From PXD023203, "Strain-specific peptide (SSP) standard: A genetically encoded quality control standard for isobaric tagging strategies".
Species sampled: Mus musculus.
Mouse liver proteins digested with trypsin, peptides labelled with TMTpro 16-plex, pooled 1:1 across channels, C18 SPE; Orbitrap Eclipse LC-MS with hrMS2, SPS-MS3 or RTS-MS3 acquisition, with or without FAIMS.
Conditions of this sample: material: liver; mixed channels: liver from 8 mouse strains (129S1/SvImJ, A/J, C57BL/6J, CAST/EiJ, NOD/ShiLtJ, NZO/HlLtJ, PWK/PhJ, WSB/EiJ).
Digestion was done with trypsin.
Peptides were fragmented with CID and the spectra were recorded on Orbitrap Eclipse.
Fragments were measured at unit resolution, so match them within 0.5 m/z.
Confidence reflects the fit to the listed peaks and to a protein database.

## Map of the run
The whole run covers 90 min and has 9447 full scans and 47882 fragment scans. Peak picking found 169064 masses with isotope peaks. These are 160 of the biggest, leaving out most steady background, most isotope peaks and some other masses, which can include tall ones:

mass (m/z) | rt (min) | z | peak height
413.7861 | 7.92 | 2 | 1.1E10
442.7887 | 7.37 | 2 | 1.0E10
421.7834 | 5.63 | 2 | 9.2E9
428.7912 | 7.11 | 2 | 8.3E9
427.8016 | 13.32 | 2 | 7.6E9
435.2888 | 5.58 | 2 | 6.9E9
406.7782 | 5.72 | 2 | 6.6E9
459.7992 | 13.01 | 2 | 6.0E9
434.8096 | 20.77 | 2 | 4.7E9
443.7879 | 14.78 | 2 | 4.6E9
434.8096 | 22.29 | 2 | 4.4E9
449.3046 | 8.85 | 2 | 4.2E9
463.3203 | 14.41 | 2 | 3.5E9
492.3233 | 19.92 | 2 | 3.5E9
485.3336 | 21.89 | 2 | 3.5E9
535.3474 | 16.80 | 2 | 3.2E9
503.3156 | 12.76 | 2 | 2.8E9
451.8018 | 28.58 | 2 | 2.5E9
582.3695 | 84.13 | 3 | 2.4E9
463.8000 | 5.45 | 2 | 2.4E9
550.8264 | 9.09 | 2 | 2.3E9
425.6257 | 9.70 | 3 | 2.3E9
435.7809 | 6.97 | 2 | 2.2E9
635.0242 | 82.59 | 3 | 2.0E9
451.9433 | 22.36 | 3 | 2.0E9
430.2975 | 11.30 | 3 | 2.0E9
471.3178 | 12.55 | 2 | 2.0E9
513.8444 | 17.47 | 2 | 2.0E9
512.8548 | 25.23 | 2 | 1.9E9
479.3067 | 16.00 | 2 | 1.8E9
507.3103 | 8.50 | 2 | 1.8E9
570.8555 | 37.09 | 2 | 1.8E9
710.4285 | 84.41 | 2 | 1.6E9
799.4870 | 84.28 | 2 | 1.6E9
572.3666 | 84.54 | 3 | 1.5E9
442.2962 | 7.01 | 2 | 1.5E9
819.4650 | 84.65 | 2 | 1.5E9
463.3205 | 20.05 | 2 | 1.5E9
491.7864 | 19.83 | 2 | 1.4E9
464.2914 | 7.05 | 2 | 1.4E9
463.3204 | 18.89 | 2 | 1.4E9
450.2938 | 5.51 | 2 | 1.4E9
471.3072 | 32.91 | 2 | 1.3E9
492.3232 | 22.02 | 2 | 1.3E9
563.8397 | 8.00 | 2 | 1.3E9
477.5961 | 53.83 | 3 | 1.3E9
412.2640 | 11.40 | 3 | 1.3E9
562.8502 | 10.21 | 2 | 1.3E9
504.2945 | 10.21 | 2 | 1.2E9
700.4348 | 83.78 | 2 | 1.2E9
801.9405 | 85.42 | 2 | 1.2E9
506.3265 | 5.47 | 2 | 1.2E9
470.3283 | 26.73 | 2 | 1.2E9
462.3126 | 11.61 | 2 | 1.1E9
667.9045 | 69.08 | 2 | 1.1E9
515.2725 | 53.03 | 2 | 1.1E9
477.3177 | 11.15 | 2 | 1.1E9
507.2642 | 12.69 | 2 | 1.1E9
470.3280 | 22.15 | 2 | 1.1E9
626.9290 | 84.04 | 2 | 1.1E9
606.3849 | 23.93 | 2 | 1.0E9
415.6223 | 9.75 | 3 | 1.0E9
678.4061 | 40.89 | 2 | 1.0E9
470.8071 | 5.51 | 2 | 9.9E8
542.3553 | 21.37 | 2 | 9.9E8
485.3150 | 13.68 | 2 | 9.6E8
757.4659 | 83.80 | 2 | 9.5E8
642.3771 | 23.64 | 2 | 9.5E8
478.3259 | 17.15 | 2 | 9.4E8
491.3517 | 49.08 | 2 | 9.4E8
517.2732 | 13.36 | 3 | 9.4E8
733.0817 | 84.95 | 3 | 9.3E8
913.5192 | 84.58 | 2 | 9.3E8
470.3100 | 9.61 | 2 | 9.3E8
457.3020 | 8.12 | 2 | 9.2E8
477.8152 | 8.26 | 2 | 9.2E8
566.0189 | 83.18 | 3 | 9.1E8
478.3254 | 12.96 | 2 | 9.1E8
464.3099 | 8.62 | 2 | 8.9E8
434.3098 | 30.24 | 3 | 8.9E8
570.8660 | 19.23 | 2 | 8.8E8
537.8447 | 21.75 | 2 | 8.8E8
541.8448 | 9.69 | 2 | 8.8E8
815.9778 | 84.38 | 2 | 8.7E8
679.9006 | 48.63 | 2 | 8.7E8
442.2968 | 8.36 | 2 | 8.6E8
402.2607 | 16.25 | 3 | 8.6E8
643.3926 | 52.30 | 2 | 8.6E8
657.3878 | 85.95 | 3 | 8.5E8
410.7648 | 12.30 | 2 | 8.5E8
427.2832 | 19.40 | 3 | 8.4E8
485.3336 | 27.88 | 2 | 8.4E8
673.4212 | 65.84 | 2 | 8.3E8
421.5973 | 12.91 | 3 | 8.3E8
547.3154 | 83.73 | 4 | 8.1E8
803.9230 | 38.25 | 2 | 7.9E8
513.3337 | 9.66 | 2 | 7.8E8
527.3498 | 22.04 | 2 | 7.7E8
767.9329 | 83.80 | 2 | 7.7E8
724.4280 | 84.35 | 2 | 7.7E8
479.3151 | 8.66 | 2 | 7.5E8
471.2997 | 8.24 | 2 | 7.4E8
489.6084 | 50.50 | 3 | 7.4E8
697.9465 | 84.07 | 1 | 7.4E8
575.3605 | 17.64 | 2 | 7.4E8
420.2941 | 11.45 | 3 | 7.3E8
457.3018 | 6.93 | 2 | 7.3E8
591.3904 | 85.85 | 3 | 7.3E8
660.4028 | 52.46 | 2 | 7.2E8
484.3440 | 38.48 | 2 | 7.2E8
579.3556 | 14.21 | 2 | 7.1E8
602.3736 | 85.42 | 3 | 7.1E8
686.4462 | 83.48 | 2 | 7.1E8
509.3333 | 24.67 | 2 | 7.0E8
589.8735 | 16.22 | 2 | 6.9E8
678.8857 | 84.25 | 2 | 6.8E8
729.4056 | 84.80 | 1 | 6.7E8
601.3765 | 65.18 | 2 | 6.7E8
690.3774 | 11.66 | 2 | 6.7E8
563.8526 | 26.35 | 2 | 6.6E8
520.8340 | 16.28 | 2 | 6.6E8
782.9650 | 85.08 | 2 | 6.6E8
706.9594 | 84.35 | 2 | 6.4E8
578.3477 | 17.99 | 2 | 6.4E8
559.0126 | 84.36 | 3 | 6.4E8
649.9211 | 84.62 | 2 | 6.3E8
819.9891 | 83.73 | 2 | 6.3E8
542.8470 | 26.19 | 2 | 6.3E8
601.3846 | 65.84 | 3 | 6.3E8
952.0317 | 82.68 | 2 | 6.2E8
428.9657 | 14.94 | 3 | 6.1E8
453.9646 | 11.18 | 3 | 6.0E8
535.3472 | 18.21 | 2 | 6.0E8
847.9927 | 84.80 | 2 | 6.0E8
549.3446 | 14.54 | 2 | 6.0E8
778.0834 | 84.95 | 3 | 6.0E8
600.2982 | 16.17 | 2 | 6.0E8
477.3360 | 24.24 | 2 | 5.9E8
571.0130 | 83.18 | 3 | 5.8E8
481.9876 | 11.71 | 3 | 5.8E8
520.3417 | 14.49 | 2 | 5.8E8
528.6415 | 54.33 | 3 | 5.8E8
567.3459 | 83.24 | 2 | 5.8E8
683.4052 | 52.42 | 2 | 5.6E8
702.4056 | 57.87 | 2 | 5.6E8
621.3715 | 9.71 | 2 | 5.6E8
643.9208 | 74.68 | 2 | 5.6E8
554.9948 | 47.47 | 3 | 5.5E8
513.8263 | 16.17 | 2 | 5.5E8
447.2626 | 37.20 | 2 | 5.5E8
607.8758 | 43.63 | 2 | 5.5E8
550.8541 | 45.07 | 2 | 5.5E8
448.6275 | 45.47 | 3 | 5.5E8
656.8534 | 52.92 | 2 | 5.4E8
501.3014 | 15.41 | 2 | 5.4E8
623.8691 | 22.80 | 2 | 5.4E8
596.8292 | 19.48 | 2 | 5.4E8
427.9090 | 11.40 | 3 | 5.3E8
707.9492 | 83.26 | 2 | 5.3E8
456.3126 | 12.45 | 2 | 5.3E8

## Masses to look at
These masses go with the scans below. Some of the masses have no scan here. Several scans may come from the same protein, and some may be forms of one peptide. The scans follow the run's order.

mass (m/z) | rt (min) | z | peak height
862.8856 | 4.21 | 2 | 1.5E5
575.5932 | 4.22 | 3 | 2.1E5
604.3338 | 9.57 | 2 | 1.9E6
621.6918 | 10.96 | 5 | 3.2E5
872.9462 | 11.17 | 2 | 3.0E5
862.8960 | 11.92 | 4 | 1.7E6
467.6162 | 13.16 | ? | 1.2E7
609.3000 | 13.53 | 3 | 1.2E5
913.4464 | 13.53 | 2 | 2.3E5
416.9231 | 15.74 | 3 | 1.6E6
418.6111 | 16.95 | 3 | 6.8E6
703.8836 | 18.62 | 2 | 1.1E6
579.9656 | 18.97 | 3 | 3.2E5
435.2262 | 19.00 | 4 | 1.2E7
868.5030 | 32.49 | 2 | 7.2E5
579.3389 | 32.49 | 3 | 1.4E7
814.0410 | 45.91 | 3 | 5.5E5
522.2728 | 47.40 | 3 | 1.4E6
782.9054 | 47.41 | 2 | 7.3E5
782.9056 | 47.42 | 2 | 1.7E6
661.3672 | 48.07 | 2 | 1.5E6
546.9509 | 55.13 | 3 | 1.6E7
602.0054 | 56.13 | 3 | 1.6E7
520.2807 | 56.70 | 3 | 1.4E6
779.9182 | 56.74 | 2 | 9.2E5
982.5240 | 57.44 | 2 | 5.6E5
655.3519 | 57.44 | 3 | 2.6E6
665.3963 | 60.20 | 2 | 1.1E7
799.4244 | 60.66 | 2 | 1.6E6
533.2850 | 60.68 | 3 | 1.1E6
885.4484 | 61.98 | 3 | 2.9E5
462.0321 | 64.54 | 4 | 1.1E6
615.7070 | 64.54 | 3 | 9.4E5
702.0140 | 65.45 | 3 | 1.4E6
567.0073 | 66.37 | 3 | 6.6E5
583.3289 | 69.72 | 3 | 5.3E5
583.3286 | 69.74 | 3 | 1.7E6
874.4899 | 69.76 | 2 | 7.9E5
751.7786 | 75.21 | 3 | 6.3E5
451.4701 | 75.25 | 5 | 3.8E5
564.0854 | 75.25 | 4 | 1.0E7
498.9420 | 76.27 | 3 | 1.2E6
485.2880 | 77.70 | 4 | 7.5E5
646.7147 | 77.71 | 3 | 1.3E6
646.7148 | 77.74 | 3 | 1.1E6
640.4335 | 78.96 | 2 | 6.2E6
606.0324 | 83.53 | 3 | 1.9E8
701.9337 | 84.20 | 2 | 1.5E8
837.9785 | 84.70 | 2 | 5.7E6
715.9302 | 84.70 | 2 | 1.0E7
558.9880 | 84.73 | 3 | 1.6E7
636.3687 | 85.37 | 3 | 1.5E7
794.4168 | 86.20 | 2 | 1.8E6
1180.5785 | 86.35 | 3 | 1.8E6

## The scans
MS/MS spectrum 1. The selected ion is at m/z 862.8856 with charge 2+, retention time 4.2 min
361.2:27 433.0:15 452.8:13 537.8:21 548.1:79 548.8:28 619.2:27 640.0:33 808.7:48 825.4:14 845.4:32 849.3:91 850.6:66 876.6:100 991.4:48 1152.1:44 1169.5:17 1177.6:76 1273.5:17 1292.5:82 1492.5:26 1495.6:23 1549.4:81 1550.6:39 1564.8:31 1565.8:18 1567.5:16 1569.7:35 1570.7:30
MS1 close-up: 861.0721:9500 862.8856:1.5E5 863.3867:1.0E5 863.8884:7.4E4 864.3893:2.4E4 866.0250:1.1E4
Labelled peaks: 361.2 y3 | 876.6 y8 | 991.4 y9 | 1177.6 y11 | 1292.5 y12 | 433.0 b1 | 548.1 b2 | 849.3 b5 | 619.2 y6 or b3
Proposed peptides:
1) (tmtpro)-QDADDQENGSGER: 99%

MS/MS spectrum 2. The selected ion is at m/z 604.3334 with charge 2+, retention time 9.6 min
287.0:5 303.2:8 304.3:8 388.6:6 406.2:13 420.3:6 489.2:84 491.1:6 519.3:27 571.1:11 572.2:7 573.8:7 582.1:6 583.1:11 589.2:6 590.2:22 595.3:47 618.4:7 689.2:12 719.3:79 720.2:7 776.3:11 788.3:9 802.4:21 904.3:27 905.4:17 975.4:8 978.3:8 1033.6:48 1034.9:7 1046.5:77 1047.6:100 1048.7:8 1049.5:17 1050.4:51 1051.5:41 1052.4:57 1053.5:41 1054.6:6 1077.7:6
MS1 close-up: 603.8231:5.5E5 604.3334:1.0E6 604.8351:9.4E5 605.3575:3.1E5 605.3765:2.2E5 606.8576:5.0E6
Labelled peaks: 489.2 y4 | 618.4 y5 | 689.2 y6 | 802.4 y7 | 406.2 b1 | 519.3 b2 | 590.2 b3 | 719.3 b4 | 776.3 b5 | 904.3 b6 | 1033.6 b7 | 287.0 y2-NH3 | 595.3 precursor-H2O^2 | 720.2 b4 M+1 | 905.4 b6 M+1
Proposed peptides:
1) (tmtpro)-TIAEGQER: 99%

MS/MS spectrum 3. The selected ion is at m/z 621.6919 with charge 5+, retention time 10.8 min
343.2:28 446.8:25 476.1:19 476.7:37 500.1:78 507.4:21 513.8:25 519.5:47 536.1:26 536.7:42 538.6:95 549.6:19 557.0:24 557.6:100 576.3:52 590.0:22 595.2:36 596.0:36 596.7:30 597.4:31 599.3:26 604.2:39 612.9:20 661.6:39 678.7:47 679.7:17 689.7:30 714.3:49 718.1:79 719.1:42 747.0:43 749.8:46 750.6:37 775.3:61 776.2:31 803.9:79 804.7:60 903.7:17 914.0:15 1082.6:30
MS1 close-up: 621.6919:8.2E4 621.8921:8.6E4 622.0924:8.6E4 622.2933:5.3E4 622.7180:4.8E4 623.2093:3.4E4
Labelled peaks: 343.2 y3^2 | 661.6 y8^2 | 747.0 y11^2 | 903.7 y16^2 | 549.6 b10^2 | 678.7 b14^2 | 714.3 b15^2 | 749.8 b16^2 | 596.7 y7^2 or y16-H2O^3
Proposed peptides:
1) (tmtpro)-AGDQHGGGGGGGSGAAGGGGGENYDDPHK(tmtpro): 90%

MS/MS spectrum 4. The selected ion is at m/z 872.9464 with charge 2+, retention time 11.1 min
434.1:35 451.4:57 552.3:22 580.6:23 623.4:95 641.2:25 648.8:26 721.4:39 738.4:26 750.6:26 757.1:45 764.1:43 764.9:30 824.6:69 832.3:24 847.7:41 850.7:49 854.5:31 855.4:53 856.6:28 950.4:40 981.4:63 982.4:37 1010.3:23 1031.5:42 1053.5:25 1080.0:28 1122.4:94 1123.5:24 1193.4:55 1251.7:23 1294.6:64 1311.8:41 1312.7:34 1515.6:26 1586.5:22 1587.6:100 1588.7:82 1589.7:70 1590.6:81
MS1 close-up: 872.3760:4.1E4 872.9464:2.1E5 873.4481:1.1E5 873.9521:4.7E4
Labelled peaks: 451.4 y1 | 552.3 y2 | 623.4 y3 | 738.4 y4 | 981.4 y6 | 1311.8 y10 | 764.1 b5 | 1122.4 b8 | 1193.4 b9 | 1294.6 b10 | 434.1 b1 or y5^2 | 982.4 y6 M+1 | 1123.5 b8 M+1 | 1312.7 y10 M+1
Proposed peptides:
1) (tmtpro)-EGGTDNEDATK(tmtpro): 99%

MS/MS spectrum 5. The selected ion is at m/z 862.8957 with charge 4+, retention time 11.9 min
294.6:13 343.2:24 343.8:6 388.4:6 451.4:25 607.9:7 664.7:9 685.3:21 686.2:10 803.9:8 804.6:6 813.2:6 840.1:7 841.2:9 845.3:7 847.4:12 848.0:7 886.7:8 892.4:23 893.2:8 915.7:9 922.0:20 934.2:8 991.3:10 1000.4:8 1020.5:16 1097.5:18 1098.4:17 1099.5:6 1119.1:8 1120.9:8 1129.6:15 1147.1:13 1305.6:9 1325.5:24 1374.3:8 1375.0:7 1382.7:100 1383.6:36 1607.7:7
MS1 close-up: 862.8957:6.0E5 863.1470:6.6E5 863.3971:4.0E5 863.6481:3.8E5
Against scan 3, the neutral mass is about 344.13 Da heavier. Shared peaks include scan 3's y3^2. Moved by the same mass, divided by the ion's charge: scan 3's b15^2 to 886.7 (b18^2 here), b16^2 to 922.0 (b19^2 here).
Labelled peaks: 451.4 y1 | 294.6 y2^2 | 685.3 y3 | 343.2 y3^2 | 915.7 y5 | 803.9 y13^2 | 934.2 y29^3 | 892.4 b6 | 1020.5 b7 | 607.9 b9^2 | 664.7 b11^2 | 886.7 b18^2 | 922.0 b19^2 | 1325.5 b28^2 | 1382.7 b29^2 | 1000.4 b31^3 | 686.2 y3 M+1
Proposed peptides:
1) (tmtpro)-TENAGDQHGGGGGGGSGAAGGGGGENYDDPHK(tmtpro): 90%

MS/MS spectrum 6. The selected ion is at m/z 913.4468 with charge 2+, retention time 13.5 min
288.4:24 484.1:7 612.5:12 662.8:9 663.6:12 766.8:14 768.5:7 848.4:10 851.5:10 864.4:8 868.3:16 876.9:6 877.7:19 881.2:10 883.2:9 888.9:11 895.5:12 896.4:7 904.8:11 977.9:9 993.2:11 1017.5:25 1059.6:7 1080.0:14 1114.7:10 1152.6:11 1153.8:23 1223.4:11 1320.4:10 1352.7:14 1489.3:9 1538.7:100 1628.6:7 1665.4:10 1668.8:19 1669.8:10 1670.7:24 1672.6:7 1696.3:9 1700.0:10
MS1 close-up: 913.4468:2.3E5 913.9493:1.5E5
Labelled peaks: 288.4 y2 | 1017.5 y9 | 1320.4 y12 | 1152.6 b8 | 1223.4 b9 | 1352.7 b10 | 1538.7 b12 | 904.8 precursor-H2O^2
Proposed peptides:
1) (tmtpro)-SNSSEQSQAEADLR: 90%

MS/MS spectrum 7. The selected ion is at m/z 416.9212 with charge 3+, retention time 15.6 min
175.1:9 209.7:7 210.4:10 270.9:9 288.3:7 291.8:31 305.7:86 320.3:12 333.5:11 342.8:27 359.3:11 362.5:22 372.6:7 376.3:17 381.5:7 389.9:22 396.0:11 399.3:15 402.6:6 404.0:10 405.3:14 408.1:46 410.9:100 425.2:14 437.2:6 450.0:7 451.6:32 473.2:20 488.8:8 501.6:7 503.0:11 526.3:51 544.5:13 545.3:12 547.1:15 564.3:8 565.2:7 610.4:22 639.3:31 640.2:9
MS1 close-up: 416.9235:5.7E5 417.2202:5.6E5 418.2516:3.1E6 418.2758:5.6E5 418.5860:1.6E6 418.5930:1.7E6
Labelled peaks: 175.1 y1 | 288.3 y2 | 425.2 y3 | 526.3 y4 | 639.3 y5 | 320.3 y5^2 | 437.2 y7^2 | 291.8 y7^3 | 376.3 b1 | 473.2 b2 | 610.4 b3 | 305.7 b3^2 | 362.5 b4^2 | 410.9 precursor-H2O^3 | 640.2 y5 M+1
Proposed peptides:
1) (tmtpro)-APHLTHLR: 99%

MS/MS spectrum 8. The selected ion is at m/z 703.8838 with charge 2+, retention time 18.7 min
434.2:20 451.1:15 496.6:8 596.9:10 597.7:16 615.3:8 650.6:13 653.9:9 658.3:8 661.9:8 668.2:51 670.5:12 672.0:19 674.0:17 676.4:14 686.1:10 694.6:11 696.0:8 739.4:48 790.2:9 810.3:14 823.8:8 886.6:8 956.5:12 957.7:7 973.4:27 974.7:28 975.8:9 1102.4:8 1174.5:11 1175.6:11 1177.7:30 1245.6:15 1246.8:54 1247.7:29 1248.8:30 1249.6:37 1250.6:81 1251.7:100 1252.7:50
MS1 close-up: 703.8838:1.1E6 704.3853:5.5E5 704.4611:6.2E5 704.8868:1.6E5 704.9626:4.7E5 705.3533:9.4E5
Labelled peaks: 739.4 y4 | 810.3 y5 | 973.4 y6 | 434.2 b1 | 956.5 b6 | 668.2 b3 or y3 | 694.6 precursor-H2O^2
Proposed peptides:
1) (tmtpro)-EYAAGC(cam)K(tmtpro): 95%

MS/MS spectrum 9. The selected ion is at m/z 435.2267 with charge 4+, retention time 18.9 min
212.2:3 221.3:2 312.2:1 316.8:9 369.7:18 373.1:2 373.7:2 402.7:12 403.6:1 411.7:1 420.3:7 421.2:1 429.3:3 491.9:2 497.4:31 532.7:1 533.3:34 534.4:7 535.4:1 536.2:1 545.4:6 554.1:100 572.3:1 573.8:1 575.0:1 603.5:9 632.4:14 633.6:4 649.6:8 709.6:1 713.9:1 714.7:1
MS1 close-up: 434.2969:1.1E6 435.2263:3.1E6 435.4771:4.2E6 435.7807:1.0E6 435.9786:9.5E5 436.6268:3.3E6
Labelled peaks: 221.3 y3^2 | 497.4 y8^2 | 554.1 y9^2 | 369.7 y9^3 | 603.5 y10^2 | 420.3 b1 | 533.3 b2 | 632.4 b3 | 316.8 b3^2 | 649.6 b9^2 | 402.7 y10^3 or y6-H2O^2 | 421.2 b1 M+1 | 534.4 b2 M+1
Proposed peptides:
1) (tmtpro)-DIVLNGHEDEHR: 99%

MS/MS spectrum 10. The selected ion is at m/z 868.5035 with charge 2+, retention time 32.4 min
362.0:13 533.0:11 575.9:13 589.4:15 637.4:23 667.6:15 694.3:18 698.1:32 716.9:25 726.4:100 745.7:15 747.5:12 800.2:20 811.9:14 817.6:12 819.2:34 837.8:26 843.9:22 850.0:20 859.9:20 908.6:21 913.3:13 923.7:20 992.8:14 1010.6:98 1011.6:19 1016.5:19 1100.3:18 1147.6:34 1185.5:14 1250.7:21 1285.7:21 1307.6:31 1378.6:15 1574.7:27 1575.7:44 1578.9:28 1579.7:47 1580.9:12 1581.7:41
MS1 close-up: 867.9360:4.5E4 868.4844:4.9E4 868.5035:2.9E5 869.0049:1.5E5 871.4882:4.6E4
Labelled peaks: 637.4 y3 | 1010.6 y6 | 1147.6 y7 | 589.4 b3 | 726.4 b4 | 1285.7 b9 | 908.6 a6 | 1011.6 y6 M+1
Proposed peptides:
1) (tmtpro)-GVQHPLYGEK(tmtpro): 99%

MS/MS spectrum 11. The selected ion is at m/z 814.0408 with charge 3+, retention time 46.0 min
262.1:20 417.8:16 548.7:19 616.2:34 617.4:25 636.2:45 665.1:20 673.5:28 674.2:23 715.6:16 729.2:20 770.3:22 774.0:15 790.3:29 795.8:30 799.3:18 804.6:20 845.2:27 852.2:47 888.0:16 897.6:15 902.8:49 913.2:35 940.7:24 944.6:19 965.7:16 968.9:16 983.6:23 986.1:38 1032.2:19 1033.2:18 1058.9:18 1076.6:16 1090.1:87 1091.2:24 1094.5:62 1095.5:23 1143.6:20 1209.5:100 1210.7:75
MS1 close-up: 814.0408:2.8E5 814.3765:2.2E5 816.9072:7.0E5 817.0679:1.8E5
Labelled peaks: 262.1 y2 | 983.6 y8 | 1209.5 y10 | 674.2 y11^2 | 902.8 y15^2 | 636.2 b3 | 1094.5 b7 | 616.2 b8^2 | 968.9 b14^2 | 1032.2 b15^2 | 1090.1 b16^2 | 729.2 b10^2 or y12-H2O^2 | 852.2 y14^2 or b5 | 1095.5 b7 M+1
Proposed peptides:
1) (tmtpro)-SEDTDLEHPEDSYLQDSR: 99%

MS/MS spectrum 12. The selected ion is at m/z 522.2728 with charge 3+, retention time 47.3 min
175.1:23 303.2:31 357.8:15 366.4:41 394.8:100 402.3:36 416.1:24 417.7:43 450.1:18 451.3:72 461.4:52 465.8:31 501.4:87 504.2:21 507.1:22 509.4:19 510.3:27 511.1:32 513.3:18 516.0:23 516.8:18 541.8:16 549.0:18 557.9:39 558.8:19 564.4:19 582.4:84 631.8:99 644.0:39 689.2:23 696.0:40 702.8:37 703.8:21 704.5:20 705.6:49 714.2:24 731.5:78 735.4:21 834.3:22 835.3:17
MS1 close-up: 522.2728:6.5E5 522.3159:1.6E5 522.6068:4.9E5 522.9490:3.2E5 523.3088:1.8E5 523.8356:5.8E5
Labelled peaks: 175.1 y1 | 303.2 y2 | 402.3 y3 | 731.5 y6 | 366.4 y6^2 | 416.1 y7^2 | 735.4 b3 | 834.3 b4 | 461.4 b5^2 | 582.4 b7^2 | 631.8 b8^2 | 696.0 b9^2 | 513.3 y4-NH3 | 509.4 b6-H2O^2
Proposed peptides:
1) (tmtpro)-WDT(fo)VSNQVQR: 85%

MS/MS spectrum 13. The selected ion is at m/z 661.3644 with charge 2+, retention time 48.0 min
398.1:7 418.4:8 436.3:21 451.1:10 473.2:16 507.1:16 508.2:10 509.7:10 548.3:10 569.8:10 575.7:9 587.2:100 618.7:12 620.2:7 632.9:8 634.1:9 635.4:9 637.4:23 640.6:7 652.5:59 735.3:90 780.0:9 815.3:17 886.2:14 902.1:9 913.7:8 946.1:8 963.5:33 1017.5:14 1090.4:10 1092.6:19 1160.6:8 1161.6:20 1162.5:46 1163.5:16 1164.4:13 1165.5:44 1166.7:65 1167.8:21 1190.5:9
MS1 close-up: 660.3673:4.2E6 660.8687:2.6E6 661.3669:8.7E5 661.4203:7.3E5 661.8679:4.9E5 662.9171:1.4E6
Labelled peaks: 473.2 y5 | 587.2 y6 | 815.3 y8 | 886.2 y9 | 436.3 b1 | 507.1 b2 | 620.2 b3 | 735.3 b4 | 963.5 b7 | 398.1 y4-H2O | 652.5 precursor-H2O^2
Proposed peptides:
1) (tmtpro)-MALDNGGLAR: 99%

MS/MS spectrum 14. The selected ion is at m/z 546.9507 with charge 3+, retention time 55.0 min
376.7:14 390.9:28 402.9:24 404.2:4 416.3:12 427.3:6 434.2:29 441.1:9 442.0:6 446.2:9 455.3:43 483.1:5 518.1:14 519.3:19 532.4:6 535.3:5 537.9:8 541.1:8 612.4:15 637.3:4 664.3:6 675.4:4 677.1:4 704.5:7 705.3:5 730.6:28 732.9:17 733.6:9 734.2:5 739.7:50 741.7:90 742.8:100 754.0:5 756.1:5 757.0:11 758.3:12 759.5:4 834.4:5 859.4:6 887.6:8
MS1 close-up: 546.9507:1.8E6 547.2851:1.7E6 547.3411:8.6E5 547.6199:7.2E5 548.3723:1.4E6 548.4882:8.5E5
Labelled peaks: 416.3 y4 | 390.9 y8^2 | 455.3 y9^2 | 404.2 b1 | 859.4 b5 | 612.4 b9^2 | 704.5 b11^2 | 732.9 b12^2 | 446.2 y9-H2O^2 | 541.1 precursor-H2O^3
Proposed peptides:
1) (tmtpro)-VNPDEVGGEALGR with a sodium ion in place of a proton (+21.982 Da); the site is not settled: 40%

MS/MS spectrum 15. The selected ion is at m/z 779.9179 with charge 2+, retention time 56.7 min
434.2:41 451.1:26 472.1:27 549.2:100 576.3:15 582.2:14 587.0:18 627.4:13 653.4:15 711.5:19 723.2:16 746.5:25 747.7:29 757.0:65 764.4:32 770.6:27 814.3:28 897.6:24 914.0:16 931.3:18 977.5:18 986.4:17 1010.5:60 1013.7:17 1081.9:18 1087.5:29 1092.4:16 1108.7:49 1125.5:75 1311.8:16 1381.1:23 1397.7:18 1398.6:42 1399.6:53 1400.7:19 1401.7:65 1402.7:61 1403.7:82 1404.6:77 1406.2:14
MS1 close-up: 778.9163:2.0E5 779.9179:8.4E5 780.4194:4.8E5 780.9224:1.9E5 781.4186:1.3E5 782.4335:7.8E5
Labelled peaks: 582.2 y2 | 653.4 y3 | 897.6 y5 | 1010.5 y6 | 1125.5 y7 | 434.2 b1 | 549.2 b2 | 977.5 b6
Proposed peptides:
1) (tmtpro)-EDIDT(fo)AMK(tmtpro): 90%

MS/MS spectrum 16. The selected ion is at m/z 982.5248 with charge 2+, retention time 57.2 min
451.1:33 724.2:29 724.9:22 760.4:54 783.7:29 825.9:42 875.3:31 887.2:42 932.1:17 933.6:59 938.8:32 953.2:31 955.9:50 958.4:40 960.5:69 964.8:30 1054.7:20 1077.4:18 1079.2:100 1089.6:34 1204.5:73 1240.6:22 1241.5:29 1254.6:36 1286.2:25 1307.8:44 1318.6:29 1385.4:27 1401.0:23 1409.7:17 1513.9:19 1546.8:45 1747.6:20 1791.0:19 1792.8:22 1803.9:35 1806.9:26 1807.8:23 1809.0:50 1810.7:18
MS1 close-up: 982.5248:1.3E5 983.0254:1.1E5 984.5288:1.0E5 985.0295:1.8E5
Labelled peaks: 451.1 y1 | 724.2 y3 | 887.2 y4 | 1089.6 y6 | 1204.5 y7 | 1318.6 y8 | 760.4 b4 | 875.3 b5 | 1077.4 b7 | 1240.6 b8 | 958.4 b6-H2O
Proposed peptides:
1) (tmtpro)-NINNDTTYC(cam)IK(tmtpro): 99%

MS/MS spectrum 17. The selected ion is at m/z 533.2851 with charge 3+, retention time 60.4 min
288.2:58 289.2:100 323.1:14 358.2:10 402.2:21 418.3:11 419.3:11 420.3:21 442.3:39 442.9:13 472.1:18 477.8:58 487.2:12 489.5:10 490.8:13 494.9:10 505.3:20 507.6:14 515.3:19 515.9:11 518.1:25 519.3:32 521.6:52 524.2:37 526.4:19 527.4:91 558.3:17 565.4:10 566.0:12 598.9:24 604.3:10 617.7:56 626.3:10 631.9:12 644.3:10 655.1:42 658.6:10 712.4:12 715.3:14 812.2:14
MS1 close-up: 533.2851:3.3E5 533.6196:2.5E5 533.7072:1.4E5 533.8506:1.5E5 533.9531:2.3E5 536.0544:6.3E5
Labelled peaks: 289.2 y2 | 402.2 y3 | 644.3 y5 | 323.1 y5^2 | 715.3 y6 | 358.2 y6^2 | 487.2 y8^2 | 566.0 y10^2 | 626.3 b3 | 812.2 b4 | 442.3 b5^2 | 477.8 b6^2 | 598.9 b8^2 | 655.1 b9^2 | 712.4 b10^2 | 527.4 precursor-H2O^3
Proposed peptides:
1) (tmtpro)-YASWAANQINR: 99%

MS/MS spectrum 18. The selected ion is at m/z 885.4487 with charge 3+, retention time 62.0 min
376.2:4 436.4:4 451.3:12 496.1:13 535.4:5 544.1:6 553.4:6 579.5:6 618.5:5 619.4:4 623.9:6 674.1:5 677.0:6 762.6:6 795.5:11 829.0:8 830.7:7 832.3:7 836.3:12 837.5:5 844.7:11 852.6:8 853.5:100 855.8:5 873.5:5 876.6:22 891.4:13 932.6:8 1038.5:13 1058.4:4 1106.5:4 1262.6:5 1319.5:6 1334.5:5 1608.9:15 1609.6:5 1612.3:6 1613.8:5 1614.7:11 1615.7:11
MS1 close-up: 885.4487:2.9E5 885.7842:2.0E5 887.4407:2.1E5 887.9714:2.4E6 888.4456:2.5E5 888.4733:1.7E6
Labelled peaks: 451.3 y1 | 579.5 y2 | 795.5 y4 | 496.1 y6^2 | 1106.5 y7 | 762.6 b4 | 891.4 b5 | 674.1 b10^2 | 832.3 b13^2 | 1038.5 b17^2 | 876.6 y5-H2O
Proposed peptides:
1) (tmtpro)-EQSLEPDAATSDDPVDTQK(tmtpro): 90%

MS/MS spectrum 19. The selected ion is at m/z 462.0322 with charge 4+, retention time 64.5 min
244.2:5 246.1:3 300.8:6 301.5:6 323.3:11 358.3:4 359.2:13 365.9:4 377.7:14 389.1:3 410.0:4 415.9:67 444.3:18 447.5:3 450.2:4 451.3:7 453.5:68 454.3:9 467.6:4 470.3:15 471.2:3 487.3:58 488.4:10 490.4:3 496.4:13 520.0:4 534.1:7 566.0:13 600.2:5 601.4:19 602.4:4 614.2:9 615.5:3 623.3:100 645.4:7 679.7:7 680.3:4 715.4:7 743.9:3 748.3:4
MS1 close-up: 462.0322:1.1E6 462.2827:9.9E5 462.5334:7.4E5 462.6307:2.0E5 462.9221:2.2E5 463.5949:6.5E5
Labelled peaks: 246.1 y2 | 359.2 y3 | 487.3 y4 | 715.4 y6 | 358.3 y6^2 | 470.3 b4 | 601.4 b5 | 566.0 b7^2 | 743.9 b10^2 | 496.4 b10^3 | 415.9 b8^3 or y8^3 | 453.5 b9^3 or y9-H2O^3 | 623.3 b8^2 or y8^2 | 471.2 b4 M+1 | 488.4 y4 M+1 | 602.4 b5 M+1
Proposed peptides:
1) RVTIMPK(tmtpro)DIQLAR: 99%

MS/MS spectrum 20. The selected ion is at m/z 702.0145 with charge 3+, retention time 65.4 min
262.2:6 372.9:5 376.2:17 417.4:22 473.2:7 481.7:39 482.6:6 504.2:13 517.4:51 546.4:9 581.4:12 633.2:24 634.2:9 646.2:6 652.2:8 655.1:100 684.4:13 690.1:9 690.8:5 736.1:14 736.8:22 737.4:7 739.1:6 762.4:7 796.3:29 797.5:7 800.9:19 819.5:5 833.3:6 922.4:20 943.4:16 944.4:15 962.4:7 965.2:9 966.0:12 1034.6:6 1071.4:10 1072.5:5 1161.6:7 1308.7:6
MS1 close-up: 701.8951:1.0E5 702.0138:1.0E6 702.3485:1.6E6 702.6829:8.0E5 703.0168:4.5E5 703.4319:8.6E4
Labelled peaks: 262.2 y2 | 504.2 y4 | 633.2 y5 | 796.3 y6 | 943.4 y7 | 1071.4 y8 | 546.4 b3 | 762.4 b5 | 833.3 b6 | 417.4 b6^2 | 962.4 b7 | 481.7 b7^2 | 517.4 b8^2 | 1161.6 b9 | 581.4 b9^2 | 1308.7 b10 | 655.1 b10^2 | 800.9 b12^2 | 922.4 b14^2 | 965.2 b15^2 | 376.2 y3 or b1 | 736.1 y12^2 or b11^2 | 634.2 y5 M+1 | 797.5 y6 M+1 | 1072.5 y8 M+1
Proposed peptides:
1) (tmtpro)-AAVSEAEAQFYEQNSR: 99%

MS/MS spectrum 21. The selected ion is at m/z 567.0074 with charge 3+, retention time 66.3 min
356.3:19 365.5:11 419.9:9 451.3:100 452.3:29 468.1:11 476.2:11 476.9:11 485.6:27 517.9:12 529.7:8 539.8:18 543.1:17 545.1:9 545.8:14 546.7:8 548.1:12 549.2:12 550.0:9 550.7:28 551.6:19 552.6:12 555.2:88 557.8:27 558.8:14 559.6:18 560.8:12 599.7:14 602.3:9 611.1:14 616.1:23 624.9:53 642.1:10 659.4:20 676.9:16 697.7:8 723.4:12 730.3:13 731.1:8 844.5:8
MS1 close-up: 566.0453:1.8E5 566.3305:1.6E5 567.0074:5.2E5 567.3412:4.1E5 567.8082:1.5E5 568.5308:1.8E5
Labelled peaks: 451.3 y1 | 659.4 b4 | 730.3 b5 | 844.5 b6 | 624.9 b10^2 | 452.3 y1 M+1
Proposed peptides:
1) (tmtpro)-AVLAANGSM(ox)LK(tmtpro): 98%

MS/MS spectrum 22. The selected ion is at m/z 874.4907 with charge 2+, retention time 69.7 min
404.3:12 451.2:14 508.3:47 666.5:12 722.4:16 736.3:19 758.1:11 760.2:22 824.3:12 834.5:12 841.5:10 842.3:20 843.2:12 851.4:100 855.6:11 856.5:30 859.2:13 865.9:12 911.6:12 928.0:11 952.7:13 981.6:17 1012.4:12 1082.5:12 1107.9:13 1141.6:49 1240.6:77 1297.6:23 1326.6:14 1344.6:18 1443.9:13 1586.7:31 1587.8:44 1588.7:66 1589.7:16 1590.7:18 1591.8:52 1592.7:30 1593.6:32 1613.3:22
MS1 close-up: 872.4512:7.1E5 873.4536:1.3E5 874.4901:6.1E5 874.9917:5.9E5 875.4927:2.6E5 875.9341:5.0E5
Labelled peaks: 451.2 y1 | 508.3 y2 | 736.3 y4 | 981.6 y7 | 1082.5 y8 | 1344.6 y10 | 404.3 b1 | 666.5 b3 | 824.3 b5 | 1012.4 b7 | 1141.6 b8 | 1240.6 b9 | 1297.6 b10 | 1326.6 y10-H2O
Proposed peptides:
1) (tmtpro)-VS(fo)FTGSTEVGK(tmtpro): 85%

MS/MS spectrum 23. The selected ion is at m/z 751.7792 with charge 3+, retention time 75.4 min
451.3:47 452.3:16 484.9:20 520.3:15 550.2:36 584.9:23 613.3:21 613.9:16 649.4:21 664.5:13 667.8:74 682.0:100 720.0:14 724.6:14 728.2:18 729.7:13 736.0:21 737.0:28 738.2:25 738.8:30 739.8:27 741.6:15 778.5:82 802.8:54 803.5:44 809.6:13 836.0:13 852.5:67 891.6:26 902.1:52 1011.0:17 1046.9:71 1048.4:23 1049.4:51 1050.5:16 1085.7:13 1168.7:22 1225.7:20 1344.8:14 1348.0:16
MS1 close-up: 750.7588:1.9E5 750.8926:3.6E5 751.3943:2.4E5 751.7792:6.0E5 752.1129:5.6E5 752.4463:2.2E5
Labelled peaks: 451.3 y1 | 550.2 y2 | 649.4 y3 | 778.5 y4 | 891.6 y5 | 1085.7 y7 | 484.9 b7^2 | 520.3 b8^2 | 1168.7 b9 | 584.9 b9^2 | 1225.7 b10 | 613.3 b10^2 | 682.0 b11^2 | 738.8 b12^2 | 802.8 b13^2 | 852.5 b14^2 | 902.1 b15^2 | 729.7 b12-H2O^2 | 452.3 y1 M+1
Proposed peptides:
1) (tmtpro)-TALHVAAAEGHIEVVK(tmtpro): 99%

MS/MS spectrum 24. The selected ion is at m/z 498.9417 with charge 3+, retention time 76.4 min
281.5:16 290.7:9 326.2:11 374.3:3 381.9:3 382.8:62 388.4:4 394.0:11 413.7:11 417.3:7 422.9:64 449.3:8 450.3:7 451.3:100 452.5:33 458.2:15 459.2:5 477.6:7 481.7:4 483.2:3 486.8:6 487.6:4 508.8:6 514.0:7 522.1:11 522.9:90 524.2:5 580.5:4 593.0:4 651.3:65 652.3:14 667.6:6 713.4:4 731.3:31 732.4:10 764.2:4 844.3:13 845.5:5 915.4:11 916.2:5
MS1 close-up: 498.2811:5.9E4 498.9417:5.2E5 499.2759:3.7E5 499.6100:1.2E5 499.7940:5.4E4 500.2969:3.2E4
Labelled peaks: 451.3 y1 | 290.7 y2^2 | 844.3 y4 | 422.9 y4^2 | 486.8 y5^2 | 651.3 b3 | 326.2 b3^2 | 915.4 b5 | 458.2 b5^2 | 522.9 b6^2 | 413.7 y4-H2O^2 | 449.3 b5-H2O^2 | 452.5 y1 M+1 | 652.3 b3 M+1 | 845.5 y4 M+1
Proposed peptides:
1) (tmtpro)-MSQYTEK(tmtpro): 70%
2) (tmtpro)-TNMTYEK(tmtpro): 10%
The evidence is split between these peptides.

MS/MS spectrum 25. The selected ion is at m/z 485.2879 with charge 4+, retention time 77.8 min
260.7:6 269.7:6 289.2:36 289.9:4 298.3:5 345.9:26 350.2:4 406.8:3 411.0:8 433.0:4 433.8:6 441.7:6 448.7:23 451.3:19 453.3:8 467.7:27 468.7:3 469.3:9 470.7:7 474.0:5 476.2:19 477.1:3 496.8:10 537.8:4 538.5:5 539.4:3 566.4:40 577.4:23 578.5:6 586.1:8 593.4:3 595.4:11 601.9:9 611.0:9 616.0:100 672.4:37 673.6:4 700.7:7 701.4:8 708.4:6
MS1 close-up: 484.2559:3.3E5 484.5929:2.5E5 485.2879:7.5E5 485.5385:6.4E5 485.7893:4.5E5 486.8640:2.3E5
Labelled peaks: 451.3 y1 | 595.4 y3 | 708.4 y4 | 433.0 y6^2 | 537.8 b6^2 | 566.4 b7^2 | 616.0 b8^2 | 672.4 b9^2 | 701.4 b10^2 | 577.4 y3-H2O | 578.5 y3-H2O M+1
Proposed peptides:
1) (tmtpro)-QHELYVGVLGSK(tmtpro): 99%

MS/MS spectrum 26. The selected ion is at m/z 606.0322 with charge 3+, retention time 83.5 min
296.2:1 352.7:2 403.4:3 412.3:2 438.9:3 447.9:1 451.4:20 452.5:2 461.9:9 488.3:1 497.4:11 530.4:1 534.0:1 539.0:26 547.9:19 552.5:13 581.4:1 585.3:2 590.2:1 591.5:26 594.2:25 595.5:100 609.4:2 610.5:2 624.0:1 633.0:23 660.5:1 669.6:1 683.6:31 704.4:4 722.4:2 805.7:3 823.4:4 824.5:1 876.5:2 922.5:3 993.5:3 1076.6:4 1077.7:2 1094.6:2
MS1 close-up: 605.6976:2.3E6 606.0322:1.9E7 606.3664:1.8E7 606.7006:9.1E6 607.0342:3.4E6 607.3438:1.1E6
Labelled peaks: 451.4 y1 | 552.5 y2 | 609.4 y3 | 823.4 b5 | 922.5 b6 | 461.9 b6^2 | 1094.6 b8 | 547.9 b8^2 | 633.0 b10^2 | 683.6 b11^2 | 704.4 y4-H2O | 438.9 y6-H2O^2 | 1076.6 b8-H2O | 539.0 b8-H2O^2 | 595.5 b9-H2O^2 | 497.4 y7^2 or b7^2 | 452.5 y1 M+1 | 824.5 b5 M+1 | 1077.7 b8-H2O M+1
Proposed peptides:
1) (tmtpro)-QLGGYVATIGTK(tmtpro): 99%

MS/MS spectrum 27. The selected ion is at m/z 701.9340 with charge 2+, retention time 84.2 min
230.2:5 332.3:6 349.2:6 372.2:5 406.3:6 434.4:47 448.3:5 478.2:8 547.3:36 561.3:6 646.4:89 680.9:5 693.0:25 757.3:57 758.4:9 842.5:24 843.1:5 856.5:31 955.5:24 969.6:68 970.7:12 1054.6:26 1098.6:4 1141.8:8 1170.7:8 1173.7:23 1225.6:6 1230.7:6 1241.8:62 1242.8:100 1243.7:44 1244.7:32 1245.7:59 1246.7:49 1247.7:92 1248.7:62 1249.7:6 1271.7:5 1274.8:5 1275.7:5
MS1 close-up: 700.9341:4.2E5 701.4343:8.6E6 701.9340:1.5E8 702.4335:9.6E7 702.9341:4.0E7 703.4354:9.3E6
Labelled peaks: 349.2 y3 | 448.3 y4 | 561.3 y5 | 757.3 y7 | 856.5 y8 | 969.6 y9 | 434.4 b1 | 547.3 b2 | 646.4 b3 | 842.5 b5 | 955.5 b6 | 1054.6 b7 | 1141.8 b8 | 406.3 a1 | 693.0 precursor-H2O^2 | 758.4 y7 M+1 | 970.7 y9 M+1
Proposed peptides:
1) (tmtpro)-EIVPVLVSSR: 99%

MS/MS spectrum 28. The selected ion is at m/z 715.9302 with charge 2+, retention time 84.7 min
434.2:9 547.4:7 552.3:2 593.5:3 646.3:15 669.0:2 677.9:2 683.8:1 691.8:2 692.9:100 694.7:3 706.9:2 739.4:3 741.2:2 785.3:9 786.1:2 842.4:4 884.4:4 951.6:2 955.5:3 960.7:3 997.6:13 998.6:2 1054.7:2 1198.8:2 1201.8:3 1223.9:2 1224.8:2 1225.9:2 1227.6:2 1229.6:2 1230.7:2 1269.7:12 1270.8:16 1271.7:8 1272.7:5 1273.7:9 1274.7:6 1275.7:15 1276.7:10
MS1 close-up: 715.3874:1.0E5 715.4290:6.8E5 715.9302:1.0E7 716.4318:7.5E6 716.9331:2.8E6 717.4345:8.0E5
Labelled peaks: 785.3 y7 | 884.4 y8 | 997.6 y9 | 434.2 b1 | 547.4 b2 | 646.3 b3 | 842.4 b5 | 955.5 b6 | 786.1 y7 M+1 | 998.6 y9 M+1
Proposed peptides:
1) (tmtpro)-EIVPVLVS(fo)SR: 45%
2) (tmtpro)-EIVPVLVSS(fo)R: 45%
These differ only in where the modification sits.

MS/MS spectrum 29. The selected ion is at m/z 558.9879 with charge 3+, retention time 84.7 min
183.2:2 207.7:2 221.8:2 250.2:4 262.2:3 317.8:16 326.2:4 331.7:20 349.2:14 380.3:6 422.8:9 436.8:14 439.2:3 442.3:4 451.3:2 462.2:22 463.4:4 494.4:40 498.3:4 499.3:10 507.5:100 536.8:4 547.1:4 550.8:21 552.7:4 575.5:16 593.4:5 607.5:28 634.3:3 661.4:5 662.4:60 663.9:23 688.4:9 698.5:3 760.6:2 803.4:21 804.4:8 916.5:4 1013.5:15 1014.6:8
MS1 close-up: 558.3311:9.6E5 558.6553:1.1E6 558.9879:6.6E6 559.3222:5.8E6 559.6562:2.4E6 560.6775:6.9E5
Labelled peaks: 262.2 y2 | 349.2 y3 | 462.2 y4 | 575.5 y5 | 688.4 y6 | 803.4 y7 | 916.5 y8 | 1013.5 y9 | 507.5 y9^2 | 442.3 b1 | 221.8 b1^2 | 499.3 b2 | 250.2 b2^2 | 662.4 b3 | 331.7 b3^2 | 380.3 b4^2 | 436.8 b5^2 | 494.4 b6^2 | 550.8 b7^2 | 607.5 b8^2 | 663.9 b9^2 | 498.3 y9-H2O^2 | 698.5 b10-H2O^2 | 634.3 a3 | 463.4 y4 M+1 | 804.4 y7 M+1 | 1014.6 y9 M+1
Proposed peptides:
1) (tmtpro)-HGYPIDLLLSSR: 99%

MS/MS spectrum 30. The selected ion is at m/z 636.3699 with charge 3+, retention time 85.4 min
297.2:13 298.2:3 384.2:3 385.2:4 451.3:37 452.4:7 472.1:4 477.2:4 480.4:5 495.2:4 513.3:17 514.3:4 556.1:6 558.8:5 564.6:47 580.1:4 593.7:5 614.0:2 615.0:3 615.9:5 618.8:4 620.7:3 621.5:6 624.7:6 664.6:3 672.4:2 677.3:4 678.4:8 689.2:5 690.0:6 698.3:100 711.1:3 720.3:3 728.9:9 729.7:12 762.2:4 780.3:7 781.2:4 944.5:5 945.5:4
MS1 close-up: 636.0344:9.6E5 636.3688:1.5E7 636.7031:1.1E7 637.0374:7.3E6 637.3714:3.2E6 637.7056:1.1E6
Labelled peaks: 451.3 y1 | 678.4 y3 | 564.6 y8^2 | 614.0 y9^2 | 698.3 y11^2 | 385.2 b4 | 513.3 b5 | 672.4 b14^2 | 728.9 b15^2 | 495.2 b5-H2O | 452.4 y1 M+1
Proposed peptides:
1) (ac)-SSPAQPAVPAPLANLK(tmtpro): 99%

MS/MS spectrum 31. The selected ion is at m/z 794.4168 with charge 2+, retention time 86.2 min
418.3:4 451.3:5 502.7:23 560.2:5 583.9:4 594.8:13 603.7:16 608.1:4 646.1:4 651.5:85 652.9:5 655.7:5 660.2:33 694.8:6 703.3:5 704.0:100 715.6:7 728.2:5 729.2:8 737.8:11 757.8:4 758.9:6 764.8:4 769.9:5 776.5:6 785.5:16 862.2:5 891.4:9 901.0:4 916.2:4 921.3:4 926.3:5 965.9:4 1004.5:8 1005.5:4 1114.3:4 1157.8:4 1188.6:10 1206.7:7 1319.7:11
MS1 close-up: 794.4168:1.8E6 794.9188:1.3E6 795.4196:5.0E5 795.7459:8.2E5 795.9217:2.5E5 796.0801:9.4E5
Labelled peaks: 418.3 b1 | 728.2 b3 | 891.4 b4 | 1004.5 b5 | 1206.7 b7 | 1319.7 b8 | 451.3 y4-H2O | 1188.6 b7-H2O | 785.5 precursor-H2O^2
Proposed peptides:
1) (tmtpro)-IFYYIDSLSY: 90%

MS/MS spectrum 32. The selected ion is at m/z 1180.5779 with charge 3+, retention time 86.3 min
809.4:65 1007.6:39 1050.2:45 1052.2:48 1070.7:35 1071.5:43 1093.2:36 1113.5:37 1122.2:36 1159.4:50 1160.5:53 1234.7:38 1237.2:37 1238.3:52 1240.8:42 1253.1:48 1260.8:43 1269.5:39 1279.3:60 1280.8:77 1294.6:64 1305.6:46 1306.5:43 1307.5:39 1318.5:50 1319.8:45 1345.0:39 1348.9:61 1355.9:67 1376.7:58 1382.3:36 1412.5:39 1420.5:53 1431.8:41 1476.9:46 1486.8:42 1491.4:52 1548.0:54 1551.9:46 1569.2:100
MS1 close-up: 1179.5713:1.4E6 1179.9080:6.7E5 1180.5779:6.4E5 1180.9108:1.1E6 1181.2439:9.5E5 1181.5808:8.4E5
Labelled peaks: 1052.2 b15^2 | 1569.2 b24^2
Proposed peptides:
1) (tmtpro)-IFYYIDSLSYTVDAFDYDLQTGQIS(fo)NR: 10%
2) (tmtpro)-IFYYIDS(fo)LSYTVDAFDYDLQTGQISNR: 10%
3) (tmtpro)-IFYYIDSLS(fo)YTVDAFDYDLQTGQISNR: 5%
4) (tmtpro)-IFYYIDSLSYT(fo)VDAFDYDLQTGQISNR: 5%
These differ only in where the modification sits.

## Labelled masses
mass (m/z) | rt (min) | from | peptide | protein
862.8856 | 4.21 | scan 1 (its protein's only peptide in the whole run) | (tmtpro)-QDADDQENGSGER | Gnl3 (rests on one peptide)
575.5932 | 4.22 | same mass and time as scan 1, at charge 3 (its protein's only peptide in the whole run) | (tmtpro)-QDADDQENGSGER | Gnl3 (rests on one peptide)
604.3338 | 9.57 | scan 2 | (tmtpro)-TIAEGQER | Gls2
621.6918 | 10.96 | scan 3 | (tmtpro)-AGDQHGGGGGGGSGAAGGGGGENYDDPHK(tmtpro) | Hnrnpl
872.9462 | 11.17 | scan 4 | (tmtpro)-EGGTDNEDATK(tmtpro) | Cgnl1
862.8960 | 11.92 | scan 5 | (tmtpro)-TENAGDQHGGGGGGGSGAAGGGGGENYDDPHK(tmtpro) | Hnrnpl
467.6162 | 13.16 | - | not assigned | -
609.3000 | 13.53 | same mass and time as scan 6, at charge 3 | (tmtpro)-SNSSEQSQAEADLR | Cgnl1
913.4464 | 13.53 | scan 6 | (tmtpro)-SNSSEQSQAEADLR | Cgnl1
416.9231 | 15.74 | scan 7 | (tmtpro)-APHLTHLR | Acat2
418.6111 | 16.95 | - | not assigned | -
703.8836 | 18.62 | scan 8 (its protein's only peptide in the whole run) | (tmtpro)-EYAAGC(cam)K(tmtpro) | RIKEN cDNA 2200002D01 gene (Q9D809) (rests on one peptide)
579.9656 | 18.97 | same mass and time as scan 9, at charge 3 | (tmtpro)-DIVLNGHEDEHR | Hsd3b3
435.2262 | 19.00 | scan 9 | (tmtpro)-DIVLNGHEDEHR | Hsd3b3
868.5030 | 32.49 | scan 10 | (tmtpro)-GVQHPLYGEK(tmtpro) | Slco1a1
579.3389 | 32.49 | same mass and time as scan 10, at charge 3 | (tmtpro)-GVQHPLYGEK(tmtpro) | Slco1a1
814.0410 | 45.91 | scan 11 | (tmtpro)-SEDTDLEHPEDSYLQDSR | Clmn
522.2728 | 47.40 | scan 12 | (tmtpro)-WDT(fo)VSNQVQR | Rgn
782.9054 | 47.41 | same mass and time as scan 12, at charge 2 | (tmtpro)-WDT(fo)VSNQVQR | Rgn
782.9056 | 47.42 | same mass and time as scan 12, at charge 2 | (tmtpro)-WDT(fo)VSNQVQR | Rgn
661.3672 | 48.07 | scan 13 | (tmtpro)-MALDNGGLAR | Itih4
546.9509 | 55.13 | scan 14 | (tmtpro)-VNPDEVGGEALGR with a sodium ion in place of a proton (+21.982 Da) (unlocalised) (only a guess) | Hbb-b2 (or a close relative), if the peptide is right
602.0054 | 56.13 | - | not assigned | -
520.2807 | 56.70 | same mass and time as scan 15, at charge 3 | (tmtpro)-EDIDT(fo)AMK(tmtpro) | Hadh
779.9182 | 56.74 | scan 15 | (tmtpro)-EDIDT(fo)AMK(tmtpro) | Hadh
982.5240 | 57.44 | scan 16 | (tmtpro)-NINNDTTYC(cam)IK(tmtpro) | Lactb2
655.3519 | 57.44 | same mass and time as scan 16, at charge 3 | (tmtpro)-NINNDTTYC(cam)IK(tmtpro) | Lactb2
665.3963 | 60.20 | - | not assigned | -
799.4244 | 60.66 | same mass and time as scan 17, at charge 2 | (tmtpro)-YASWAANQINR | Emc2
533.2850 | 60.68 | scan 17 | (tmtpro)-YASWAANQINR | Emc2
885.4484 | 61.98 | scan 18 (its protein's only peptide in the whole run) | (tmtpro)-EQSLEPDAATSDDPVDTQK(tmtpro) | Rilp (rests on one peptide)
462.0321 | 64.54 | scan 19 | RVTIMPK(tmtpro)DIQLAR | H3-3a (or a close relative)
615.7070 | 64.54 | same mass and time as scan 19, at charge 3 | RVTIMPK(tmtpro)DIQLAR | H3-3a (or a close relative)
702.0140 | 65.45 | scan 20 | (tmtpro)-AAVSEAEAQFYEQNSR | Naglu
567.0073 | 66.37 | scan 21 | (tmtpro)-AVLAANGSM(ox)LK(tmtpro) | Hsd3b3 (or a close relative)
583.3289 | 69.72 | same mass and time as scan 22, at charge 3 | (tmtpro)-VS(fo)FTGSTEVGK(tmtpro) | Aldh1a7
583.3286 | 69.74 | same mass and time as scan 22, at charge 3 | (tmtpro)-VS(fo)FTGSTEVGK(tmtpro) | Aldh1a7
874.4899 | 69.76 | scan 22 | (tmtpro)-VS(fo)FTGSTEVGK(tmtpro) | Aldh1a7
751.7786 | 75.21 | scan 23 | (tmtpro)-TALHVAAAEGHIEVVK(tmtpro) | Gls2
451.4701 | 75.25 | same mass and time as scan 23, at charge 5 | (tmtpro)-TALHVAAAEGHIEVVK(tmtpro) | Gls2
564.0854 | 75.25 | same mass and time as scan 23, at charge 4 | (tmtpro)-TALHVAAAEGHIEVVK(tmtpro) | Gls2
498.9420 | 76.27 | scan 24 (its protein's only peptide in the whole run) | (tmtpro)-MSQYTEK(tmtpro) (uncertain) | Pja2, if the peptide is right (rests on one peptide)
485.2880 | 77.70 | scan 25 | (tmtpro)-QHELYVGVLGSK(tmtpro) | Ddah1
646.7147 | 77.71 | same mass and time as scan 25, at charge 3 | (tmtpro)-QHELYVGVLGSK(tmtpro) | Ddah1
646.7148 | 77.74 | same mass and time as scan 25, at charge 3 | (tmtpro)-QHELYVGVLGSK(tmtpro) | Ddah1
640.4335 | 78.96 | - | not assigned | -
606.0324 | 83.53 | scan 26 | (tmtpro)-QLGGYVATIGTK(tmtpro) | Rgn
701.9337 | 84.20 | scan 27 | (tmtpro)-EIVPVLVSSR | Acat2
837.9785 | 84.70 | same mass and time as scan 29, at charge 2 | (tmtpro)-HGYPIDLLLSSR | Fmo5
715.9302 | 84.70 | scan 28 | (tmtpro)-EIVPVLVS(fo)SR (site uncertain) | Acat2
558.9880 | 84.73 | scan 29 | (tmtpro)-HGYPIDLLLSSR | Fmo5
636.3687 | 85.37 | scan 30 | (ac)-SSPAQPAVPAPLANLK(tmtpro) | Aldh1a7
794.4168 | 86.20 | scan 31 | (tmtpro)-IFYYIDSLSY | Rgn
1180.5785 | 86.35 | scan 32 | (tmtpro)-IFYYIDSLSYTVDAFDYDLQTGQIS(fo)NR (only a guess) | Rgn, if the peptide is right

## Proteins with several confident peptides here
- Scans 2 and 23: 2 peptides of Glutaminase liver isoform, mitochondrial (Gls2, Q571F8). These scans cover residues 79-86 and 521-536 of its 602 residues.
- Scans 3 and 5: 2 peptides of Heterogeneous nuclear ribonucleoprotein L (Hnrnpl, Q8R081). These scans cover residues 63-94 of its 586 residues.
- Scans 4 and 6: 2 peptides of Cingulin-like protein 1 (Cgnl1, Q6AW69). These scans cover residues 561-571 and 806-819 of its 1297 residues.
- Scans 7, 27 and 28: 2 peptides of Acetyl-CoA acetyltransferase, cytosolic (Acat2, Q8CAY6). These scans cover residues 125-132 and 201-210 of its 397 residues.
- Scans 9 and 21: 2 peptides of 3 beta-hydroxysteroid dehydrogenase/Delta 5-->4-isomerase type 3 (Hsd3b3, P26150). These scans cover residues 136-147 and 165-175 of its 373 residues. 1 of the peptides could also come from a close relative.
- Scans 12, 26 and 31: 3 peptides of Regucalcin (Rgn, Q64374). These scans cover residues 42-51, 65-76 and 164-173 of its 299 residues. Scan 32 may belong here too.
- Scans 22 and 30: 2 peptides of Aldehyde dehydrogenase, cytosolic 1 (Aldh1a7, O35945). These scans cover residues 2-17 and 242-252 of its 501 residues.